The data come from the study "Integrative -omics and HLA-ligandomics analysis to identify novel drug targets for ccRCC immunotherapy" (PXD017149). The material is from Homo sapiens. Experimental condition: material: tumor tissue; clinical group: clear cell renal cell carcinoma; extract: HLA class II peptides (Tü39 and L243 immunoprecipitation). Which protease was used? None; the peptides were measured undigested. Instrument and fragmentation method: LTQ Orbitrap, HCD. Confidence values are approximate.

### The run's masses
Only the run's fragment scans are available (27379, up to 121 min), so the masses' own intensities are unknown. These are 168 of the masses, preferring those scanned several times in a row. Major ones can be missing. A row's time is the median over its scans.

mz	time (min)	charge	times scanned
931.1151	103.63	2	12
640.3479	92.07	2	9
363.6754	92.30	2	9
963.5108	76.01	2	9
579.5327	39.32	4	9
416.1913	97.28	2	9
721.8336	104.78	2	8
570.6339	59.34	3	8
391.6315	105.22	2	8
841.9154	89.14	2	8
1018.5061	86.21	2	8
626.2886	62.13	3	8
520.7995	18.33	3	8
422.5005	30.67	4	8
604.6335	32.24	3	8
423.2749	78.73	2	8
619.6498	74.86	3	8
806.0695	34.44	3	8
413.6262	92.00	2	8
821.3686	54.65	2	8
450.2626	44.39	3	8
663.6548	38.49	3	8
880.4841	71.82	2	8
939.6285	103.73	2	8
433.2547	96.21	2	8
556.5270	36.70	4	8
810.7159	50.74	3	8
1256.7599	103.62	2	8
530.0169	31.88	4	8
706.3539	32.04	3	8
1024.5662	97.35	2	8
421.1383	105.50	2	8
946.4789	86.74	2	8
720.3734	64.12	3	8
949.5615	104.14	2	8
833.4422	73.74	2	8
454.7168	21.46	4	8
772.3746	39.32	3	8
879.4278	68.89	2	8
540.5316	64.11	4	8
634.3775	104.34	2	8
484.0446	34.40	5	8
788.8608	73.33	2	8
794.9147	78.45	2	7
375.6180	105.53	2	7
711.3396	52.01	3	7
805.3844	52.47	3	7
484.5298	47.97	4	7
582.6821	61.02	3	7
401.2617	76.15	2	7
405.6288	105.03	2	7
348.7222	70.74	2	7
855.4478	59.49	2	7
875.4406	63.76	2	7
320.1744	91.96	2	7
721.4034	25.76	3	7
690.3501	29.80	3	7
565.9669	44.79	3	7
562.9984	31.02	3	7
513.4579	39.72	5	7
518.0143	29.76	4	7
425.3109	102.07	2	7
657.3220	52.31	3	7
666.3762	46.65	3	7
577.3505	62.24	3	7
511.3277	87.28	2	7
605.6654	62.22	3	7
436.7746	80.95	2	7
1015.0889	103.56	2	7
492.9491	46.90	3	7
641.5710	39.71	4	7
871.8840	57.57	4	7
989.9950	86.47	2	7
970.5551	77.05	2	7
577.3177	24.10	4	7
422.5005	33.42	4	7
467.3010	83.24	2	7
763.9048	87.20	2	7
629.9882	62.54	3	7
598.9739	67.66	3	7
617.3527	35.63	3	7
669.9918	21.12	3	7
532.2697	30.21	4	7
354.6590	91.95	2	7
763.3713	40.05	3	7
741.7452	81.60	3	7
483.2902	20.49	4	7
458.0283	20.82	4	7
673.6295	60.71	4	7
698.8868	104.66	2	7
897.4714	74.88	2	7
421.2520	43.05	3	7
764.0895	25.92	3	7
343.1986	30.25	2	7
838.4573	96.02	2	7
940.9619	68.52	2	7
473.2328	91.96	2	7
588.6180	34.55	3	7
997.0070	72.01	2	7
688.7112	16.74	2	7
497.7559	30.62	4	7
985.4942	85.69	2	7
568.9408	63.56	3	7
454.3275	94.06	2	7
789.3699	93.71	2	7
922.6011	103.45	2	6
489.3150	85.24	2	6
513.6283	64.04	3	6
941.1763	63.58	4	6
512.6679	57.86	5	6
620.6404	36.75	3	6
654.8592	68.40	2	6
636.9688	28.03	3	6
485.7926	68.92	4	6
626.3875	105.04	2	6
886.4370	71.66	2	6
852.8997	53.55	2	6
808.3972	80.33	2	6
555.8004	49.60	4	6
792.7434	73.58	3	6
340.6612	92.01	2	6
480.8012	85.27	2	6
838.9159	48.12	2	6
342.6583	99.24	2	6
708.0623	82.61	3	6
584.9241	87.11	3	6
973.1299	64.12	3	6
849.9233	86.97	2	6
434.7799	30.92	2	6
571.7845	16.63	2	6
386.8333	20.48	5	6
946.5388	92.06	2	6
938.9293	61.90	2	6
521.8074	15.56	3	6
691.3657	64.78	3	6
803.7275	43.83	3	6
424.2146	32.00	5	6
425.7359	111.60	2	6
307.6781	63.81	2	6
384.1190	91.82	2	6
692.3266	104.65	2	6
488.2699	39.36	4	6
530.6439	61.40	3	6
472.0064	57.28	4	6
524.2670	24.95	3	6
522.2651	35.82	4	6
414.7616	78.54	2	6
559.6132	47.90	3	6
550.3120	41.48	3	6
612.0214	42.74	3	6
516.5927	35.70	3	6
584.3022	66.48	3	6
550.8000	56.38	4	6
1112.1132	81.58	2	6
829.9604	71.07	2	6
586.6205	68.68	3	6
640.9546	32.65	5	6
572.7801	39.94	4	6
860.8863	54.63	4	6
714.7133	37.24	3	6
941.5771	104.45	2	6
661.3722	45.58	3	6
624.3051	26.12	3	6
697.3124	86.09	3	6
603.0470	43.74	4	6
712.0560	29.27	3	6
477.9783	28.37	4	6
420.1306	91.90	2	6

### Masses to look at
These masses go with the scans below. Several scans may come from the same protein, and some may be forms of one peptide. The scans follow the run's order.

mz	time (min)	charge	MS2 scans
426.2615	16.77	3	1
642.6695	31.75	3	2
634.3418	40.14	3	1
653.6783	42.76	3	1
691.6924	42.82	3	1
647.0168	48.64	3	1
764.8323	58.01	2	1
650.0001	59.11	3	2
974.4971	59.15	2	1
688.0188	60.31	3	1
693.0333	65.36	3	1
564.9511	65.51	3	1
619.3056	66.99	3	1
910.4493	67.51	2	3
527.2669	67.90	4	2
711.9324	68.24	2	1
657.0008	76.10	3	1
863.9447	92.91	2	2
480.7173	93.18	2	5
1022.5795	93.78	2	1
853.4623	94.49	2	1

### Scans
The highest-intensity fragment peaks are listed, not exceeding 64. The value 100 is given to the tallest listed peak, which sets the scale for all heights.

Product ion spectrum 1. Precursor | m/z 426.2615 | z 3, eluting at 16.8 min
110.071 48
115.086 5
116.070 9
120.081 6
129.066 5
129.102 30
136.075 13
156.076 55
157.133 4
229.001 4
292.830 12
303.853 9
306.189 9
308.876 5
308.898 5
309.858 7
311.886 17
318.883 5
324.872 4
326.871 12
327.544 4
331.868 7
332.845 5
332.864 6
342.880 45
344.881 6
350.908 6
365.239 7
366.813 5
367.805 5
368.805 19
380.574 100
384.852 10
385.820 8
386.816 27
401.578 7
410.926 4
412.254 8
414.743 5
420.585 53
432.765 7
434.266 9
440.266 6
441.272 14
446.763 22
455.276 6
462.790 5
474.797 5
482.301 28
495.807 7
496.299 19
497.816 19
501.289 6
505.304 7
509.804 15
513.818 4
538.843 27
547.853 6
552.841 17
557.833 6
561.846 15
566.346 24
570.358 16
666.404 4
Marked peaks: immonium H at 110.07, b(2)+ at 129.07, y(1)+ at 156.08, b(6)++ at 306.19, parent-NH3+++ at 420.59, y(8)++ at 440.27, b(9)-NH3++ at 446.76, b(5)+ at 455.28, b(10)-H2O++ at 495.81, b(10)-NH3++ at 496.30, y(9)-NH3++ at 509.80, b(11)-NH3++ at 552.84, y(10)-NH3++ at 566.35, y(6)+ at 666.40
Candidates: {"GAIRGRAARVIH": "90%"}
From: Catenin alpha-1 (CTNNA1, P35221) (or a close relative)

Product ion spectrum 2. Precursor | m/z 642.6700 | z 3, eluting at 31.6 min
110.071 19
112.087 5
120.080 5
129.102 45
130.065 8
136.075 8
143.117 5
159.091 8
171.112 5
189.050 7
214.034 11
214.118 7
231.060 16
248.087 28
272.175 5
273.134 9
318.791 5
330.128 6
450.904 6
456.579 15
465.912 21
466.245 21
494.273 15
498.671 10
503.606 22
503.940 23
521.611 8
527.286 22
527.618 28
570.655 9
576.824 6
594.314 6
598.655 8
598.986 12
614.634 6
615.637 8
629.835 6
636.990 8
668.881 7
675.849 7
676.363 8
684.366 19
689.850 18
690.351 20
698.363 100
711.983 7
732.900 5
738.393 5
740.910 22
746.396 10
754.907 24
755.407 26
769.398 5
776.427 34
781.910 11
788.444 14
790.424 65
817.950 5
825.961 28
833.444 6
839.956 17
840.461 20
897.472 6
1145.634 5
Marked peaks: immonium H at 110.07, immonium R-NH3 at 112.09, immonium F at 120.08, y(2)-NH3+ at 231.06, y(2)+ at 248.09, y(3)-NH3+ at 330.13, b(10)++ at 594.31, b(11)++ at 629.84, parent-NH3+++ at 636.99, b(12)-NH3++ at 689.85, b(12)-NH3++ iso1 at 690.35, b(12)++ at 698.36, b(13)-NH3++ at 746.40, b(13)++ at 754.91, b(13)++ iso1 at 755.41, y(14)-NH3++ at 769.40, b(14)-NH3++ at 781.91, b(14)++ at 790.42, y(15)-NH3++ at 833.44, b(15)++ at 839.96, b(15)++ iso1 at 840.46, y(16)-H2O++ at 897.47
Candidates: {"NEKGLFRRGEAHLAVND": "90%"}
From: Peptidyl-prolyl cis-trans isomerase FKBP4 (FKBP4, Q02790)

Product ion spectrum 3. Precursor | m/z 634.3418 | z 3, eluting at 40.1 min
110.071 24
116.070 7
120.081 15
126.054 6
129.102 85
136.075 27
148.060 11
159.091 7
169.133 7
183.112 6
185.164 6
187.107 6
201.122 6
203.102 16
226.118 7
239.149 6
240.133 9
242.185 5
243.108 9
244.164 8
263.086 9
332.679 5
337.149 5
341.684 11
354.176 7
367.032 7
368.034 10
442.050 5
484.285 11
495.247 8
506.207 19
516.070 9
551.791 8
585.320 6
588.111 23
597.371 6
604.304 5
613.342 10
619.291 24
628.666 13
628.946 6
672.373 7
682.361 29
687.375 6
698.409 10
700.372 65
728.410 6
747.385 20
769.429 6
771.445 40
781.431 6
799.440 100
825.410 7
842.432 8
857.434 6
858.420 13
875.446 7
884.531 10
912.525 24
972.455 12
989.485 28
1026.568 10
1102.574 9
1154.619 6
Marked peaks: y(1)+ at 148.06, int SV at 187.11, int KL at 242.19, int NQ at 243.11, y(2)+ at 263.09, b(7)-H2O++ at 341.68, int INQK at 484.29, y(8)++ at 495.25, y(4)+ at 506.21, y(9)++ at 551.79, b(6)+ at 613.34, y(5)+ at 619.29, parent-NH3+++ at 628.67, a(7)+ at 672.37, b(7)-H2O+ at 682.36, b(13)++ at 698.41, b(7)+ at 700.37, y(6)+ at 747.39, a(8)+ at 771.45, b(8)-H2O+ at 781.43, b(8)+ at 799.44, y(7)-H2O+ at 857.43, y(7)-NH3+ at 858.42, y(7)+ at 875.45, a(9)+ at 884.53, b(9)+ at 912.53, y(8)-NH3+ at 972.46, y(8)+ at 989.49, b(10)+ at 1026.57, y(9)+ at 1102.57, b(11)+ at 1154.62
Candidates: {"NARGLTSVINQKLKDDE": "99%"}
From: L-lactate dehydrogenase B chain (LDHB, P07195)

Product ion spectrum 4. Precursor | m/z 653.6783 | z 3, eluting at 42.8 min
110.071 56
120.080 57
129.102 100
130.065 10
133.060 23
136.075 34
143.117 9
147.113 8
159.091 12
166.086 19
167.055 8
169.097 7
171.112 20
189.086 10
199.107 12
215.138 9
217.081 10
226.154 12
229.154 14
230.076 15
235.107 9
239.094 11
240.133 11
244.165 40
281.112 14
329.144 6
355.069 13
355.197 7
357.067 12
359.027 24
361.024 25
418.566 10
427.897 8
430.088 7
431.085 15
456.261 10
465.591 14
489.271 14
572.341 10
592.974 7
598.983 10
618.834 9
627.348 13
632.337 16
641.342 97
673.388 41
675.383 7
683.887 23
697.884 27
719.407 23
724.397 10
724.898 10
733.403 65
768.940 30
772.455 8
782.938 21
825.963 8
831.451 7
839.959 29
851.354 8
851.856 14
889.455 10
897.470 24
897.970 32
Marked peaks: immonium H at 110.07, immonium F at 120.08, y(1)+ at 166.09, b(2)-H2O+ at 240.13, y(2)+ at 281.11, int VND at 329.14, b(11)-H2O++ at 632.34, b(11)++ at 641.34, b(12)++ at 697.88, b(13)-H2O++ at 724.40, b(13)-H2O++ iso1 at 724.90, b(13)++ at 733.40, b(14)++ at 782.94, b(15)-NH3++ at 831.45, b(15)++ at 839.96, b(16)++ at 897.47, b(16)++ iso1 at 897.97
Candidates: {"EKGLFRRGEAHLAVNDF": "90%"}
From: Peptidyl-prolyl cis-trans isomerase FKBP4 (FKBP4, Q02790)

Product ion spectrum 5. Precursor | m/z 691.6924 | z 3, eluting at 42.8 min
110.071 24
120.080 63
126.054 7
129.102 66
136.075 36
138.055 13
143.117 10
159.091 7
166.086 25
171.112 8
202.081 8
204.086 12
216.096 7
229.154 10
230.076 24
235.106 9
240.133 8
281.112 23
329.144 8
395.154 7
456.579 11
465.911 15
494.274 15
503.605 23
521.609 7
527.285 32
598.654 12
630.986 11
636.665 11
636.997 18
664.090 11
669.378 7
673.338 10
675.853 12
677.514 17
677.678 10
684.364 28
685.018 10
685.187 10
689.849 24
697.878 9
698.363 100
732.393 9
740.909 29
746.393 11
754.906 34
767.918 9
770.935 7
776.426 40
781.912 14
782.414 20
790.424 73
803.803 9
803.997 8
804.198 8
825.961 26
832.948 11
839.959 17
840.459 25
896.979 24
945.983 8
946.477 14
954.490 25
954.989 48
Against scan 4, this peptide measures about 114.04 Da heavier. The peaks in common include that scan's y(1)+ and y(2)+. Shifted by that mass, divided by the ion's charge: that scan's b(11)++ to 698.36 (b(12)++ here), b(12)++ to 754.91 (b(13)++ here), b(13)++ to 790.42 (b(14)++ here), b(14)++ to 839.96 (b(15)++ here), b(15)++ to 896.98 (b(16)++ here).
Marked peaks: immonium H at 110.07, immonium F at 120.08, y(1)+ at 166.09, a(2)+ at 216.10, y(2)+ at 281.11, int VND at 329.14, y(3)+ at 395.15, b(12)-NH3++ at 689.85, b(12)++ at 698.36, b(13)-NH3++ at 746.39, b(13)++ at 754.91, b(14)-NH3++ at 781.91, b(14)-NH3++ iso1 at 782.41, b(14)++ at 790.42, b(15)++ at 839.96, b(15)++ iso1 at 840.46, b(16)++ at 896.98, b(17)-NH3++ at 945.98, b(17)-NH3++ iso1 at 946.48, b(17)++ at 954.49, b(17)++ iso1 at 954.99
Candidates: {"NEKGLFRRGEAHLAVNDF": "90%"}
From: Peptidyl-prolyl cis-trans isomerase FKBP4 (FKBP4, Q02790)

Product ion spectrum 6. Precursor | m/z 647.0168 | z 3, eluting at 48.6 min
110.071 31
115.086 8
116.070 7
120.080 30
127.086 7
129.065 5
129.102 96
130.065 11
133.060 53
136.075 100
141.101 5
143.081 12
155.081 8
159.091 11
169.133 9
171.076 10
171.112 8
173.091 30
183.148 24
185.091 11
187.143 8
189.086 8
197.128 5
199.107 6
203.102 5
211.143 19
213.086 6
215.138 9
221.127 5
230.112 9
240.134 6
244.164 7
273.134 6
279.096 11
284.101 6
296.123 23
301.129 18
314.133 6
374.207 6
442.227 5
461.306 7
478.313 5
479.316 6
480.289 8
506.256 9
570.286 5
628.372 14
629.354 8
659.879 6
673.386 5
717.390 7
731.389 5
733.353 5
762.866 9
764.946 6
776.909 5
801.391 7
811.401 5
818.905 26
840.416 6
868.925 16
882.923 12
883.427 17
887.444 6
Marked peaks: y(1)+ at 133.06, immonium Y at 136.08, a(2)+ at 185.09, b(2)+ at 213.09, y(2)-NH3+ at 279.10, y(2)+ at 296.12, b(3)+ at 314.13, int PLY at 374.21, b(4)+ at 442.23, y(4)+ at 506.26, b(5)+ at 570.29, b(12)++ at 717.39, b(6)+ at 733.35
Candidates: {"DPTKQYKVMKTIPLYN": "99%"}
From: Unconventional myosin-Id (MYO1D, O94832)

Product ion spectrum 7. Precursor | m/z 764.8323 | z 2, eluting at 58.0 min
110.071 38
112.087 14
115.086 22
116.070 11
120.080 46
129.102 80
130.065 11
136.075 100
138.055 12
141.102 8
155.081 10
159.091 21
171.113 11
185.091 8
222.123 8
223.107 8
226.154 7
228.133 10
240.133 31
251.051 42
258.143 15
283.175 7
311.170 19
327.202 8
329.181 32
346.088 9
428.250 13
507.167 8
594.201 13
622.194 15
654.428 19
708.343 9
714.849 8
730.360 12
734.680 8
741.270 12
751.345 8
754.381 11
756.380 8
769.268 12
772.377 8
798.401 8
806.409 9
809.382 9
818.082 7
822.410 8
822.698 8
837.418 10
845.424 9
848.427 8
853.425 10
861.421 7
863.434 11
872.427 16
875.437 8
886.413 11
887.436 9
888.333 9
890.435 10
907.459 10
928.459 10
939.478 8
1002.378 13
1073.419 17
Marked peaks: no ion series assigned
Candidates: unidentified

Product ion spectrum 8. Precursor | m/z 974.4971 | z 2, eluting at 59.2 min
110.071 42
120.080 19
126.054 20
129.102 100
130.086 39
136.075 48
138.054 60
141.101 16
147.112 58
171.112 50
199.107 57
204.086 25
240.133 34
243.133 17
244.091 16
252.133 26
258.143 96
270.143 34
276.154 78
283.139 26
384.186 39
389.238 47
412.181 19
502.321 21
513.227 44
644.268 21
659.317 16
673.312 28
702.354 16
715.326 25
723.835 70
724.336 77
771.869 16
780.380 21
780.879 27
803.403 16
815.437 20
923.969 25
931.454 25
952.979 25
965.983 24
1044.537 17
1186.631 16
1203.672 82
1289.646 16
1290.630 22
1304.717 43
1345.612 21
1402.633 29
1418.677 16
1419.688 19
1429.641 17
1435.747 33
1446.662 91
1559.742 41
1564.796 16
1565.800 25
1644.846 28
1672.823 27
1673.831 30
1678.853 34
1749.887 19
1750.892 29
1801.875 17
Marked peaks: immonium F at 120.08, y(1)-H2O+ at 129.10, y(1)-NH3+ at 130.09, y(1)+ at 147.11, a(2)+ at 171.11, b(2)+ at 199.11, int EI at 243.13, int NE at 244.09, b(3)-H2O+ at 252.13, y(2)-H2O+ at 258.14, b(3)+ at 270.14, y(2)+ at 276.15, int PAN at 283.14, b(4)+ at 384.19, y(3)+ at 389.24, int PANE at 412.18, y(4)+ at 502.32, b(5)+ at 513.23, b(6)+ at 644.27, b(12)++ at 659.32, int PTRFAE at 702.35, b(13)-NH3++ at 715.33, b(13)++ at 723.84, b(13)++ iso1 at 724.34, b(14)-NH3++ at 771.87, b(14)++ at 780.38, b(14)++ iso1 at 780.88, y(16)++ at 923.97, parent-NH3++ at 965.98, y(10)-NH3+ at 1186.63, y(10)+ at 1203.67, y(11)+ at 1304.72, b(13)-NH3+ at 1429.64, y(12)+ at 1435.75, b(13)+ at 1446.66, b(14)+ at 1559.74, y(13)+ at 1564.80, y(13)+ iso1 at 1565.80, b(15)+ at 1672.82, b(15)+ iso1 at 1673.83, y(14)+ at 1678.85, y(15)+ at 1749.89, y(15)+ iso1 at 1750.89, b(16)+ at 1801.88
Candidates: {"TPANEMTPTRFAEIIEK": "99%"}
From: Cytosol aminopeptidase (LAP3, P28838)

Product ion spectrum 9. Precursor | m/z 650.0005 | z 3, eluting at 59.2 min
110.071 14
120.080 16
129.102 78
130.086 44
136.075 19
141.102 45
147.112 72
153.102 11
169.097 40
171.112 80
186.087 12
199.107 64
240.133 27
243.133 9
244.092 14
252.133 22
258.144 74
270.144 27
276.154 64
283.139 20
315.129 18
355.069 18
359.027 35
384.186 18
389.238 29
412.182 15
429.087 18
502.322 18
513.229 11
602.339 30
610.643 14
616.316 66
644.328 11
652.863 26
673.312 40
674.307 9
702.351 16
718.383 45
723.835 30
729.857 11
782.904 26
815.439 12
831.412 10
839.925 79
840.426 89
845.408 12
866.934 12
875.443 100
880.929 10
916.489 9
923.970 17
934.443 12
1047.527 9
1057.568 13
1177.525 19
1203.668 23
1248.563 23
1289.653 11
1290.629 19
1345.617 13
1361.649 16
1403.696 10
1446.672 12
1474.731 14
The same neutral mass as scan 8, in a different charge state and at about the same time. The peaks in common include that scan's b(13)+, b(13)++, y(1)+, y(2)+, y(3)+, y(4)+, y(10)+ and y(16)++.
Marked peaks: immonium F at 120.08, y(1)-H2O+ at 129.10, y(1)-NH3+ at 130.09, int PA-CO at 141.10, y(1)+ at 147.11, int PA at 169.10, a(2)+ at 171.11, int AN at 186.09, b(2)+ at 199.11, int EI at 243.13, int NE at 244.09, b(3)-H2O+ at 252.13, y(2)-H2O+ at 258.14, b(3)+ at 270.14, y(2)+ at 276.15, int PAN at 283.14, int ANE at 315.13, b(4)+ at 384.19, y(3)+ at 389.24, int PANE at 412.18, y(4)+ at 502.32, b(5)+ at 513.23, y(10)++ at 602.34, y(16)+++ at 616.32, parent-NH3+++ at 644.33, y(11)++ at 652.86, int PTRFAE at 702.35, y(12)++ at 718.38, b(13)++ at 723.84, y(13)++ at 782.90, y(14)-NH3++ at 831.41, y(14)++ at 839.93, y(14)++ iso1 at 840.43, y(15)-NH3++ at 866.93, y(15)++ at 875.44, y(16)++ at 923.97, y(10)+ at 1203.67, b(13)+ at 1446.67
Candidates: {"TPANEMTPTRFAEIIEK": "99%"}
From: Cytosol aminopeptidase (LAP3, P28838)

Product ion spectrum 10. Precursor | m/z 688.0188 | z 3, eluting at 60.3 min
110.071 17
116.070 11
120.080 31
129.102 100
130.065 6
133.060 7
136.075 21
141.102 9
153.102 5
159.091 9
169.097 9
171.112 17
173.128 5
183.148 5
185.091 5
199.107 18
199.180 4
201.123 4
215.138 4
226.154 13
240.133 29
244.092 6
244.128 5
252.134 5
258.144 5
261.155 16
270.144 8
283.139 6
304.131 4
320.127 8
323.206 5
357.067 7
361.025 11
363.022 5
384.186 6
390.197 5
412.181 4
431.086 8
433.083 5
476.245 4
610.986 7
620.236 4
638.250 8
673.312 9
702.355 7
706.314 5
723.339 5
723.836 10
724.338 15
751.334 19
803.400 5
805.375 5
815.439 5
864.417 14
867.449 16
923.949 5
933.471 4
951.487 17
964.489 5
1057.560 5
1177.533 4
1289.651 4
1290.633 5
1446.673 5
Relative to scan 9, the neutral mass is about 114.05 Da heavier. The peaks in common include that scan's b(2)+, b(3)+, b(4)+, b(13)+ and b(13)++.
Marked peaks: immonium F at 120.08, y(1)+ at 133.06, a(2)+ at 171.11, b(2)+ at 199.11, y(2)-NH3+ at 244.13, b(3)-H2O+ at 252.13, y(2)+ at 261.16, b(3)+ at 270.14, int PAN at 283.14, b(4)+ at 384.19, y(3)+ at 390.20, int PANE at 412.18, int PTRFAE at 702.36, b(13)++ at 723.84, b(13)++ iso1 at 724.34, y(16)-NH3++ at 923.95, b(13)+ at 1446.67
Candidates: {"TPANEMTPTRFAEIIEKN": "90%"}
From: Cytosol aminopeptidase (LAP3, P28838)

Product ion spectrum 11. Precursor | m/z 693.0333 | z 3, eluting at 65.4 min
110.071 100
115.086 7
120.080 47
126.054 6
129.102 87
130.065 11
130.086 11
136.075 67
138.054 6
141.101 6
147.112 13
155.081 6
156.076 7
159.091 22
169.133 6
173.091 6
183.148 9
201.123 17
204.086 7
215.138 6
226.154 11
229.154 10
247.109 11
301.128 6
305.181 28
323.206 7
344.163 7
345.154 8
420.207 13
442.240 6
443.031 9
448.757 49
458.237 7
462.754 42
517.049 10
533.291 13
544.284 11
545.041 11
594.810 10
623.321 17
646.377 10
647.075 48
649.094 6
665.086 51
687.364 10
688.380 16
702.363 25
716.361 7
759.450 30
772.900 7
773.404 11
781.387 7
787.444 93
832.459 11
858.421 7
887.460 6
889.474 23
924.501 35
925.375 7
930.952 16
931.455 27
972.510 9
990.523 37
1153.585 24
Marked peaks: immonium H at 110.07, immonium F at 120.08, y(1)-H2O+ at 129.10, y(1)-NH3+ at 130.09, immonium Y at 136.08, y(1)+ at 147.11, immonium W at 159.09, int HY at 301.13, y(3)+ at 305.18, int TGW at 345.15, y(4)+ at 420.21, b(4)+ at 442.24, int TGWL at 458.24, b(8)++ at 462.75, y(5)+ at 533.29, b(9)++ at 544.28, b(10)++ at 594.81, b(11)++ at 623.32, y(6)+ at 646.38, b(6)+ at 688.38, b(12)++ at 716.36, a(7)+ at 759.45, b(13)++ at 772.90, b(13)++ iso1 at 773.40, b(7)+ at 787.44, y(7)+ at 832.46, y(8)+ at 889.47, b(8)+ at 924.50, y(9)-H2O+ at 972.51, y(9)+ at 990.52, y(10)+ at 1153.59
Candidates: {"IGDRVFVHYTGWLLDGTK": "99%"}
From: Peptidyl-prolyl cis-trans isomerase FKBP4 (FKBP4, Q02790)

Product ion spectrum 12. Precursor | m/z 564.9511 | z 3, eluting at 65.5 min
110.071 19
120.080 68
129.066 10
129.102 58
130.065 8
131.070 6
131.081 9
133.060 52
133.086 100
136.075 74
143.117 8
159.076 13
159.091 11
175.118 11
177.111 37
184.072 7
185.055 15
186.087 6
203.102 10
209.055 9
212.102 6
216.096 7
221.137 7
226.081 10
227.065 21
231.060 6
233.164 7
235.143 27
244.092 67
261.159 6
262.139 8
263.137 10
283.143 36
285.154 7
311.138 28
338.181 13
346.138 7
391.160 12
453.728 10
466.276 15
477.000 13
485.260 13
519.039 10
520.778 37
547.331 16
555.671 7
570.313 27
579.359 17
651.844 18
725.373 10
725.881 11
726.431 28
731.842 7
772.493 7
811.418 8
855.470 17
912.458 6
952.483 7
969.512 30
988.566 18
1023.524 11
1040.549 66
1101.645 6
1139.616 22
Marked peaks: immonium F at 120.08, immonium Y at 136.08, y(1)+ at 175.12, int AN at 186.09, a(2)+ at 216.10, b(2)-H2O+ at 226.08, b(2)-NH3+ at 227.07, int FL-CO at 233.16, int YV-CO at 235.14, b(2)+ at 244.09, int FL at 261.16, int YV at 263.14, int FY-CO at 283.14, int VAN at 285.15, int FY at 311.14, y(2)+ at 338.18, b(3)+ at 391.16, y(3)+ at 466.28, y(7)++ at 485.26, y(8)++ at 520.78, y(9)++ at 570.31, y(4)+ at 579.36, y(10)++ at 651.84, y(11)++ at 725.37, y(11)++ iso1 at 725.88, y(5)+ at 726.43, y(6)+ at 855.47, y(7)-NH3+ at 952.48, y(7)+ at 969.51, y(8)-NH3+ at 1023.52, y(8)+ at 1040.55, y(9)+ at 1139.62
Candidates: {"DQFYVANEFLKYR": "99%"}
From: Fibroleukin (FGL2, Q14314)

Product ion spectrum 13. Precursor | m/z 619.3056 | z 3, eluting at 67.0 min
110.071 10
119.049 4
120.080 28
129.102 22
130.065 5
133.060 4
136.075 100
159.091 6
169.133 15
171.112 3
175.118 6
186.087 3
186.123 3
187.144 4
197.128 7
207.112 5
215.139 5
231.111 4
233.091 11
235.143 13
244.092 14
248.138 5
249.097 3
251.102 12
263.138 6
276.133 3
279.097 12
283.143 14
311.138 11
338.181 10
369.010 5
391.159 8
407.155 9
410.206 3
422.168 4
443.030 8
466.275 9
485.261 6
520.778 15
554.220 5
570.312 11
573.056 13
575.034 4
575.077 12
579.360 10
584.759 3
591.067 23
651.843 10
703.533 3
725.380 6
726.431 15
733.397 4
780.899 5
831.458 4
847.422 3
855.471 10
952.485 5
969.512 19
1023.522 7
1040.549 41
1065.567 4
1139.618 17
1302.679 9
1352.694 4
Against scan 12, the neutral mass is about 163.06 Da heavier. Recurring here: scan 12's y(7)+, y(7)++, y(8)+, y(8)++, y(9)+, y(9)++, y(10)++ and y(11)++. Moved by the same mass: scan 12's b(2)+ to 407.16 (b(3)+ here), b(3)+ to 554.22 (b(4)+ here).
Marked peaks: immonium F at 120.08, immonium Y at 136.08, int VA at 171.11, y(1)+ at 175.12, int AN at 186.09, int YV-CO at 235.14, int DQ at 244.09, int QF-CO at 248.14, a(2)+ at 251.10, int YV at 263.14, int QF at 276.13, b(2)+ at 279.10, int FY-CO at 283.14, int FY at 311.14, y(2)+ at 338.18, int DQF at 391.16, b(3)+ at 407.16, int FYV at 410.21, y(3)+ at 466.28, y(7)++ at 485.26, y(8)++ at 520.78, b(4)+ at 554.22, y(9)++ at 570.31, y(4)+ at 579.36, y(10)++ at 651.84, y(11)++ at 725.38, y(5)+ at 726.43, y(12)-NH3++ at 780.90, y(6)+ at 855.47, y(7)-NH3+ at 952.49, y(7)+ at 969.51, y(8)-NH3+ at 1023.52, y(8)+ at 1040.55, y(9)+ at 1139.62, y(10)+ at 1302.68
Candidates: {"YDQFYVANEFLKYR": "99%"}
From: Fibroleukin (FGL2, Q14314)

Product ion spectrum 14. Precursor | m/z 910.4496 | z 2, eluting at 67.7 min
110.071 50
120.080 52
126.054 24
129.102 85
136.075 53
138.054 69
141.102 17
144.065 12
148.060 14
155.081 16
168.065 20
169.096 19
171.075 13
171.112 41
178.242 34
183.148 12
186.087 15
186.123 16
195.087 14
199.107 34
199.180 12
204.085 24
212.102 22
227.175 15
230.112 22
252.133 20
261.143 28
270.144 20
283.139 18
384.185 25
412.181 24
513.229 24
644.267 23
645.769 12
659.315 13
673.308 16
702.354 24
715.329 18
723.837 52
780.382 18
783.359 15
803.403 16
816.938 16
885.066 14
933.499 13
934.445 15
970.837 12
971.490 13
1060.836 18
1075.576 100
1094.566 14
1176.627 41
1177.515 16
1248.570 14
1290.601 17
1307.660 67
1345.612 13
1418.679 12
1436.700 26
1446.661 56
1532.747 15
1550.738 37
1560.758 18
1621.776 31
Compared with scan 8, the neutral mass is about 128.10 Da lighter. Shared peaks include scan 8's b(3)+, b(4)+, b(5)+, b(6)+, b(12)++, b(13)+, b(13)++ and b(14)++. Moved by the same mass: scan 8's y(2)+ to 148.06 (y(1)+ here), y(3)+ to 261.14 (y(2)+ here), y(10)+ to 1075.58 (y(9)+ here), y(11)+ to 1176.63 (y(10)+ here), y(12)+ to 1307.66 (y(11)+ here).
Marked peaks: immonium F at 120.08, int PA-CO at 141.10, y(1)+ at 148.06, int PA at 169.10, a(2)+ at 171.11, int AN at 186.09, b(2)+ at 199.11, int II-CO at 199.18, int II at 227.18, b(3)-H2O+ at 252.13, y(2)+ at 261.14, b(3)+ at 270.14, int PAN at 283.14, b(4)+ at 384.19, int PANE at 412.18, b(5)+ at 513.23, b(6)+ at 644.27, b(12)++ at 659.32, int PTRFAE at 702.35, b(13)-NH3++ at 715.33, b(13)++ at 723.84, b(14)++ at 780.38, y(9)+ at 1075.58, y(10)+ at 1176.63, y(11)+ at 1307.66, y(12)-H2O+ at 1418.68, y(12)+ at 1436.70, b(13)+ at 1446.66, y(13)-H2O+ at 1532.75, y(13)+ at 1550.74, y(14)+ at 1621.78
Candidates: {"TPANEMTPTRFAEIIE": "99%"}
From: Cytosol aminopeptidase (LAP3, P28838)

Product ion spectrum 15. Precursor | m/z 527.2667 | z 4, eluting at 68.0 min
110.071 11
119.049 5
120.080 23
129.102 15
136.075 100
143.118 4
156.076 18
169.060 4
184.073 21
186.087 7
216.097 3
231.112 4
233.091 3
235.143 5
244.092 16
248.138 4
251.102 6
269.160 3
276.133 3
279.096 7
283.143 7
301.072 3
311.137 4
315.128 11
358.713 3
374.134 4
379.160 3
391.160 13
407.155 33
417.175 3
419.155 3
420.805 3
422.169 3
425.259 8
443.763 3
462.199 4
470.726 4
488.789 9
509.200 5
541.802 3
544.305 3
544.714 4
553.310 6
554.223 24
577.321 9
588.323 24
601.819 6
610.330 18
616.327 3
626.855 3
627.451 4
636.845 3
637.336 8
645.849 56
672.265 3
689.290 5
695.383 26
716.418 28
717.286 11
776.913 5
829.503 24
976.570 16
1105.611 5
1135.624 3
Compared with scan 13, this peptide measures about 250.14 Da heavier. Recurring here: scan 13's b(2)+, b(3)+ and b(4)+. Moved by the same mass: scan 13's y(1)+ to 425.26 (y(3)+ here), y(2)+ to 588.32 (y(4)+ here), y(3)+ to 716.42 (y(5)+ here), y(4)+ to 829.50 (y(6)+ here), y(5)+ to 976.57 (y(7)+ here).
Marked peaks: immonium H at 110.07, immonium F at 120.08, immonium Y at 136.08, y(1)+ at 156.08, int AN at 186.09, int DQ-CO at 216.10, int DQ at 244.09, int QF-CO at 248.14, a(2)+ at 251.10, y(2)+ at 269.16, int QF at 276.13, b(2)+ at 279.10, int FY-CO at 283.14, int FY at 311.14, int ANE at 315.13, y(5)++ at 358.71, a(3)+ at 379.16, int DQF at 391.16, b(3)+ at 407.16, y(3)+ at 425.26, int ANEF at 462.20, y(7)++ at 488.79, y(8)-H2O++ at 544.31, y(8)++ at 553.31, b(4)+ at 554.22, y(4)+ at 588.32, y(9)-NH3++ at 601.82, y(9)++ at 610.33, y(10)-H2O++ at 636.85, y(10)-NH3++ at 637.34, y(10)++ at 645.85, a(5)+ at 689.29, y(11)++ at 695.38, y(5)+ at 716.42, b(5)+ at 717.29, y(12)++ at 776.91, y(6)+ at 829.50, y(7)+ at 976.57, y(8)+ at 1105.61
Candidates: {"YDQFYVANEFLKYRLH": "99%"}
From: Fibroleukin (FGL2, Q14314)

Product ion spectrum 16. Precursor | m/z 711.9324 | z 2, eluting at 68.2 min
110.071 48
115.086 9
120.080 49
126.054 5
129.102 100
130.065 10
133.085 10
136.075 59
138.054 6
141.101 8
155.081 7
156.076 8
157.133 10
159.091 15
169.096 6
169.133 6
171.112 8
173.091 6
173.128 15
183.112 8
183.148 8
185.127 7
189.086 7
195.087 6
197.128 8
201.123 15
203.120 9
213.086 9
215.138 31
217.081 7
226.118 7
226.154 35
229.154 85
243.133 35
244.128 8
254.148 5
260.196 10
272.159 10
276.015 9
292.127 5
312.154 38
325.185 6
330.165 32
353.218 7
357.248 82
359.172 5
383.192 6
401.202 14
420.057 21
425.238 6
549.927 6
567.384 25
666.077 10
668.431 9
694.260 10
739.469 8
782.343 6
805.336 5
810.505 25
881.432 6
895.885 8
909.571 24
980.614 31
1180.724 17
Marked peaks: a(2)+ at 215.14, int AAT-H2O at 226.12, b(2)+ at 243.13, int AAT at 244.13, int SIA-H2O at 254.15, y(2)+ at 260.20, int SIA at 272.16, b(3)-H2O+ at 312.15, b(3)+ at 330.17, y(3)+ at 357.25, int ESIA at 401.20, b(4)-H2O+ at 425.24, y(5)+ at 567.38, y(6)+ at 668.43, y(7)+ at 739.47, y(8)+ at 810.51, y(9)+ at 909.57, y(10)+ at 980.61, y(12)+ at 1180.72
Candidates: {"IESIAVAATPIPKL": "99%"}
From: Dipeptidyl peptidase 1 (CTSC, P53634)

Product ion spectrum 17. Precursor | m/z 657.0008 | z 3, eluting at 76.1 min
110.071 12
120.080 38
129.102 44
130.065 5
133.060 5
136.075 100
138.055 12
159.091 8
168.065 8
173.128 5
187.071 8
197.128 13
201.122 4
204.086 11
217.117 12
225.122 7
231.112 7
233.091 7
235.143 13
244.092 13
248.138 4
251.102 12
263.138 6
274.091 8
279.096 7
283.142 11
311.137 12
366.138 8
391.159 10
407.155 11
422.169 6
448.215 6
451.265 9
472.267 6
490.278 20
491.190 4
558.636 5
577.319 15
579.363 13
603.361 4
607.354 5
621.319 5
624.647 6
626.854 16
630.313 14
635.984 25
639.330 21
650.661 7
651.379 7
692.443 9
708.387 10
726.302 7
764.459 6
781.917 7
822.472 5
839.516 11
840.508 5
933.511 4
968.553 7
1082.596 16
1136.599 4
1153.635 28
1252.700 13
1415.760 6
Compared with scan 13, the neutral mass is about 113.09 Da heavier. Shared peaks include that scan's b(2)+ and b(3)+. Shifted by that mass: scan 13's y(2)+ to 451.27 (y(3)+ here), y(3)+ to 579.36 (y(4)+ here), y(4)+ to 692.44 (y(5)+ here), y(5)+ to 839.52 (y(6)+ here), y(6)+ to 968.55 (y(7)+ here).
Marked peaks: immonium F at 120.08, immonium Y at 136.08, int YV-CO at 235.14, int DQ at 244.09, a(2)+ at 251.10, int YV at 263.14, b(2)+ at 279.10, int FY-CO at 283.14, int FY at 311.14, int DQF at 391.16, b(3)+ at 407.16, int YVAN at 448.22, y(3)+ at 451.27, y(9)++ at 577.32, y(4)+ at 579.36, y(10)++ at 626.85, y(5)+ at 692.44, y(11)++ at 708.39, y(12)++ at 781.92, y(6)+ at 839.52, y(7)+ at 968.55, y(8)+ at 1082.60, y(9)-NH3+ at 1136.60, y(9)+ at 1153.64, y(10)+ at 1252.70, y(11)+ at 1415.76
Candidates: {"YDQFYVANEFLKYRL": "99%"}
From: Fibroleukin (FGL2, Q14314)

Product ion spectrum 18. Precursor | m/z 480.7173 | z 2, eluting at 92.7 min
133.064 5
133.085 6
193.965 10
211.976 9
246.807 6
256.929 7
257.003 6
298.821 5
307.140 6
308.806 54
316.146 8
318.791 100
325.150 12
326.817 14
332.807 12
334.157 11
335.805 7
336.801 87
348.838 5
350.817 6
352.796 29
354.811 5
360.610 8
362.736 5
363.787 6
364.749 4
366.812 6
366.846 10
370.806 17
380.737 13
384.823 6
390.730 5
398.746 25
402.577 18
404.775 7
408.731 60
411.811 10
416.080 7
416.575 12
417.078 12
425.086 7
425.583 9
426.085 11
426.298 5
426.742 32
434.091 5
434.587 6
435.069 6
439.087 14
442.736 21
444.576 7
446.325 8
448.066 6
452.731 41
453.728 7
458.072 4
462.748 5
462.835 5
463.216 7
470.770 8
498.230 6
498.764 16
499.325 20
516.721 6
Marked peaks: no ion series assigned
Candidates: no peptide assigned

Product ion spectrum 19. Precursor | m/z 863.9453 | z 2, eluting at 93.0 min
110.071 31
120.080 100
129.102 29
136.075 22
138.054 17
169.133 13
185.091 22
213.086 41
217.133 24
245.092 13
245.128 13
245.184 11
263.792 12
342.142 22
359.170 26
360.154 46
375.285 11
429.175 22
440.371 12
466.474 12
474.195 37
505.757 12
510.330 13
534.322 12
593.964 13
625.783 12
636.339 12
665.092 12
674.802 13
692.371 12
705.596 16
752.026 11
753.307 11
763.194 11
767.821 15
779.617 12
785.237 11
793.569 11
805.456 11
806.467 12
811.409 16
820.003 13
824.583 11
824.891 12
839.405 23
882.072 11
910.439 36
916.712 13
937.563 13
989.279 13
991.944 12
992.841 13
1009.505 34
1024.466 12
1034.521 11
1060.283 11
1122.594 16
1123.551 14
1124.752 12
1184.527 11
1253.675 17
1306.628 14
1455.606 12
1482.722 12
Marked peaks: immonium H at 110.07, immonium F at 120.08, a(2)+ at 185.09, b(2)+ at 213.09, y(2)+ at 245.18, b(3)-H2O+ at 342.14, int PFN at 359.17, b(3)+ at 360.15, b(4)+ at 474.20, y(11)+ at 1253.68
Candidates: {"DPFNPFELTNHAVLL": "90%"}
From: Dipeptidyl peptidase 1 (CTSC, P53634)

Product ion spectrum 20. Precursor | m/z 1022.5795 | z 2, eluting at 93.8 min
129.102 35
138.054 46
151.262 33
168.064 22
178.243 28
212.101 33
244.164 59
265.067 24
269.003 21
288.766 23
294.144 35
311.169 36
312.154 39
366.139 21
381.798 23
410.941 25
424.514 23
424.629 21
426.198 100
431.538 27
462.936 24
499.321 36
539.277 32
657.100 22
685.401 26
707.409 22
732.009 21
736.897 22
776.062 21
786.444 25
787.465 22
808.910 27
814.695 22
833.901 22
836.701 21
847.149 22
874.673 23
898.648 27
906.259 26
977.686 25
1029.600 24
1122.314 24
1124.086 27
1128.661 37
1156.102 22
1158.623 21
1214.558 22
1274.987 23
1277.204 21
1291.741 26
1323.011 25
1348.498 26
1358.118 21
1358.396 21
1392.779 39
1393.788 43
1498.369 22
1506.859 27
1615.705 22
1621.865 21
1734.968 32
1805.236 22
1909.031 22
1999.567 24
Marked peaks: y(1)-H2O+ at 129.10, b(2)+ at 212.10, y(2)+ at 244.16, b(3)-NH3+ at 294.14, b(3)+ at 311.17, int PVD at 312.15, b(4)+ at 426.20, b(5)+ at 539.28, y(9)+ at 1029.60, y(10)+ at 1128.66, y(11)+ at 1291.74, y(12)+ at 1392.78, y(12)+ iso1 at 1393.79
Candidates: {"NPVDILTYVTWKLSGLPK": "99%"}
From: L-lactate dehydrogenase B chain (LDHB, P07195)

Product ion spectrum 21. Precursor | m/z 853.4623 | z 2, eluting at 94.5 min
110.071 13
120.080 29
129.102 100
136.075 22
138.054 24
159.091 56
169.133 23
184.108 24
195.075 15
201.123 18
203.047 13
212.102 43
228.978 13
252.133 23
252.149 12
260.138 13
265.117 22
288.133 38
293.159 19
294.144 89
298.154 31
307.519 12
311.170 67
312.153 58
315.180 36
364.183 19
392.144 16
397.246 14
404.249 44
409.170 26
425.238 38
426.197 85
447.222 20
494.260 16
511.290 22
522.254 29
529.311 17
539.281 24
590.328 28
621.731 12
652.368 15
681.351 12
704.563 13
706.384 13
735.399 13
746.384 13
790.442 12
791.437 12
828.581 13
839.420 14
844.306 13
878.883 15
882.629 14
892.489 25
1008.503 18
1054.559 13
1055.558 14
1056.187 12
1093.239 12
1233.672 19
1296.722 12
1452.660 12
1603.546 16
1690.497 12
Compared with scan 20, the neutral mass is about 338.23 Da lighter. Shared peaks include scan 20's b(2)+, b(3)+, b(4)+ and b(5)+. Shifted by that mass: that scan's y(10)+ to 790.44 (y(7)+ here), y(12)+ to 1054.56 (y(9)+ here).
Marked peaks: immonium Y at 136.08, immonium W at 159.09, a(2)+ at 184.11, b(2)-NH3+ at 195.08, int VT at 201.12, b(2)+ at 212.10, int TW-CO at 260.14, int TY at 265.12, int TW at 288.13, b(3)-H2O+ at 293.16, b(3)-NH3+ at 294.14, b(3)+ at 311.17, int PVD at 312.15, int WK at 315.18, int TYV at 364.18, y(4)+ at 404.25, b(4)-NH3+ at 409.17, int PVDI at 425.24, b(4)+ at 426.20, b(5)-NH3+ at 522.25, int TWKL at 529.31, b(5)+ at 539.28, y(5)+ at 590.33, b(6)+ at 652.37, b(7)-H2O+ at 735.40, y(7)+ at 790.44, y(9)+ at 1054.56, y(9)+ iso1 at 1055.56
Candidates: {"NPVDILTYVTWKLSG": "99%"}
From: L-lactate dehydrogenase B chain (LDHB, P07195)

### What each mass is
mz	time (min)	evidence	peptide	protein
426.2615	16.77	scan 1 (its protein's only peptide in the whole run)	GAIRGRAARVIH	CTNNA1 (or a close relative) (rests on one peptide)
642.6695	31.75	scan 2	NEKGLFRRGEAHLAVND	FKBP4
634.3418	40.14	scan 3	NARGLTSVINQKLKDDE	LDHB
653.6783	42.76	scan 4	EKGLFRRGEAHLAVNDF	FKBP4
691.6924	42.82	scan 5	NEKGLFRRGEAHLAVNDF	FKBP4
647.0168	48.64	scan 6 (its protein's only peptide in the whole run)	DPTKQYKVMKTIPLYN	MYO1D (rests on one peptide)
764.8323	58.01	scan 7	unlabelled	-
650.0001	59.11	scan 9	TPANEMTPTRFAEIIEK	LAP3
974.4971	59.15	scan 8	TPANEMTPTRFAEIIEK	LAP3
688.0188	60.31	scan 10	TPANEMTPTRFAEIIEKN	LAP3
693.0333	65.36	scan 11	IGDRVFVHYTGWLLDGTK	FKBP4
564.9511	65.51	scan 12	DQFYVANEFLKYR	FGL2
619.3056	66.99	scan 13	YDQFYVANEFLKYR	FGL2
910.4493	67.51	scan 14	TPANEMTPTRFAEIIE	LAP3
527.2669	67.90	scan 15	YDQFYVANEFLKYRLH	FGL2
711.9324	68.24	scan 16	IESIAVAATPIPKL	CTSC
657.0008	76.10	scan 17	YDQFYVANEFLKYRL	FGL2
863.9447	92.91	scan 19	DPFNPFELTNHAVLL	CTSC
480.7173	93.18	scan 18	unlabelled	-
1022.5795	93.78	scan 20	NPVDILTYVTWKLSGLPK	LDHB
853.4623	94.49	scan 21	NPVDILTYVTWKLSG	LDHB

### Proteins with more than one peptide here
- Scans 2, 4, 5 and 11: 4 peptides of Peptidyl-prolyl cis-trans isomerase FKBP4 (FKBP4, Q02790). These scans cover residues 49-66 and 352-369 of its 459 residues.
- Scans 3, 20 and 21: 3 peptides of L-lactate dehydrogenase B chain (LDHB, P07195). These scans cover residues 139-156 and 297-313 of its 334 residues.
- Scans 8, 9, 10 and 14: 3 peptides of Cytosol aminopeptidase (LAP3, P28838). These scans cover residues 205-222 of its 519 residues.
- Scans 12, 13, 15 and 17: 4 peptides of Fibroleukin (FGL2, Q14314). These scans cover residues 316-331 of its 439 residues.
- Scans 16 and 19: 2 peptides of Dipeptidyl peptidase 1 (CTSC, P53634). These scans cover residues 395-409 and 450-463 of its 463 residues.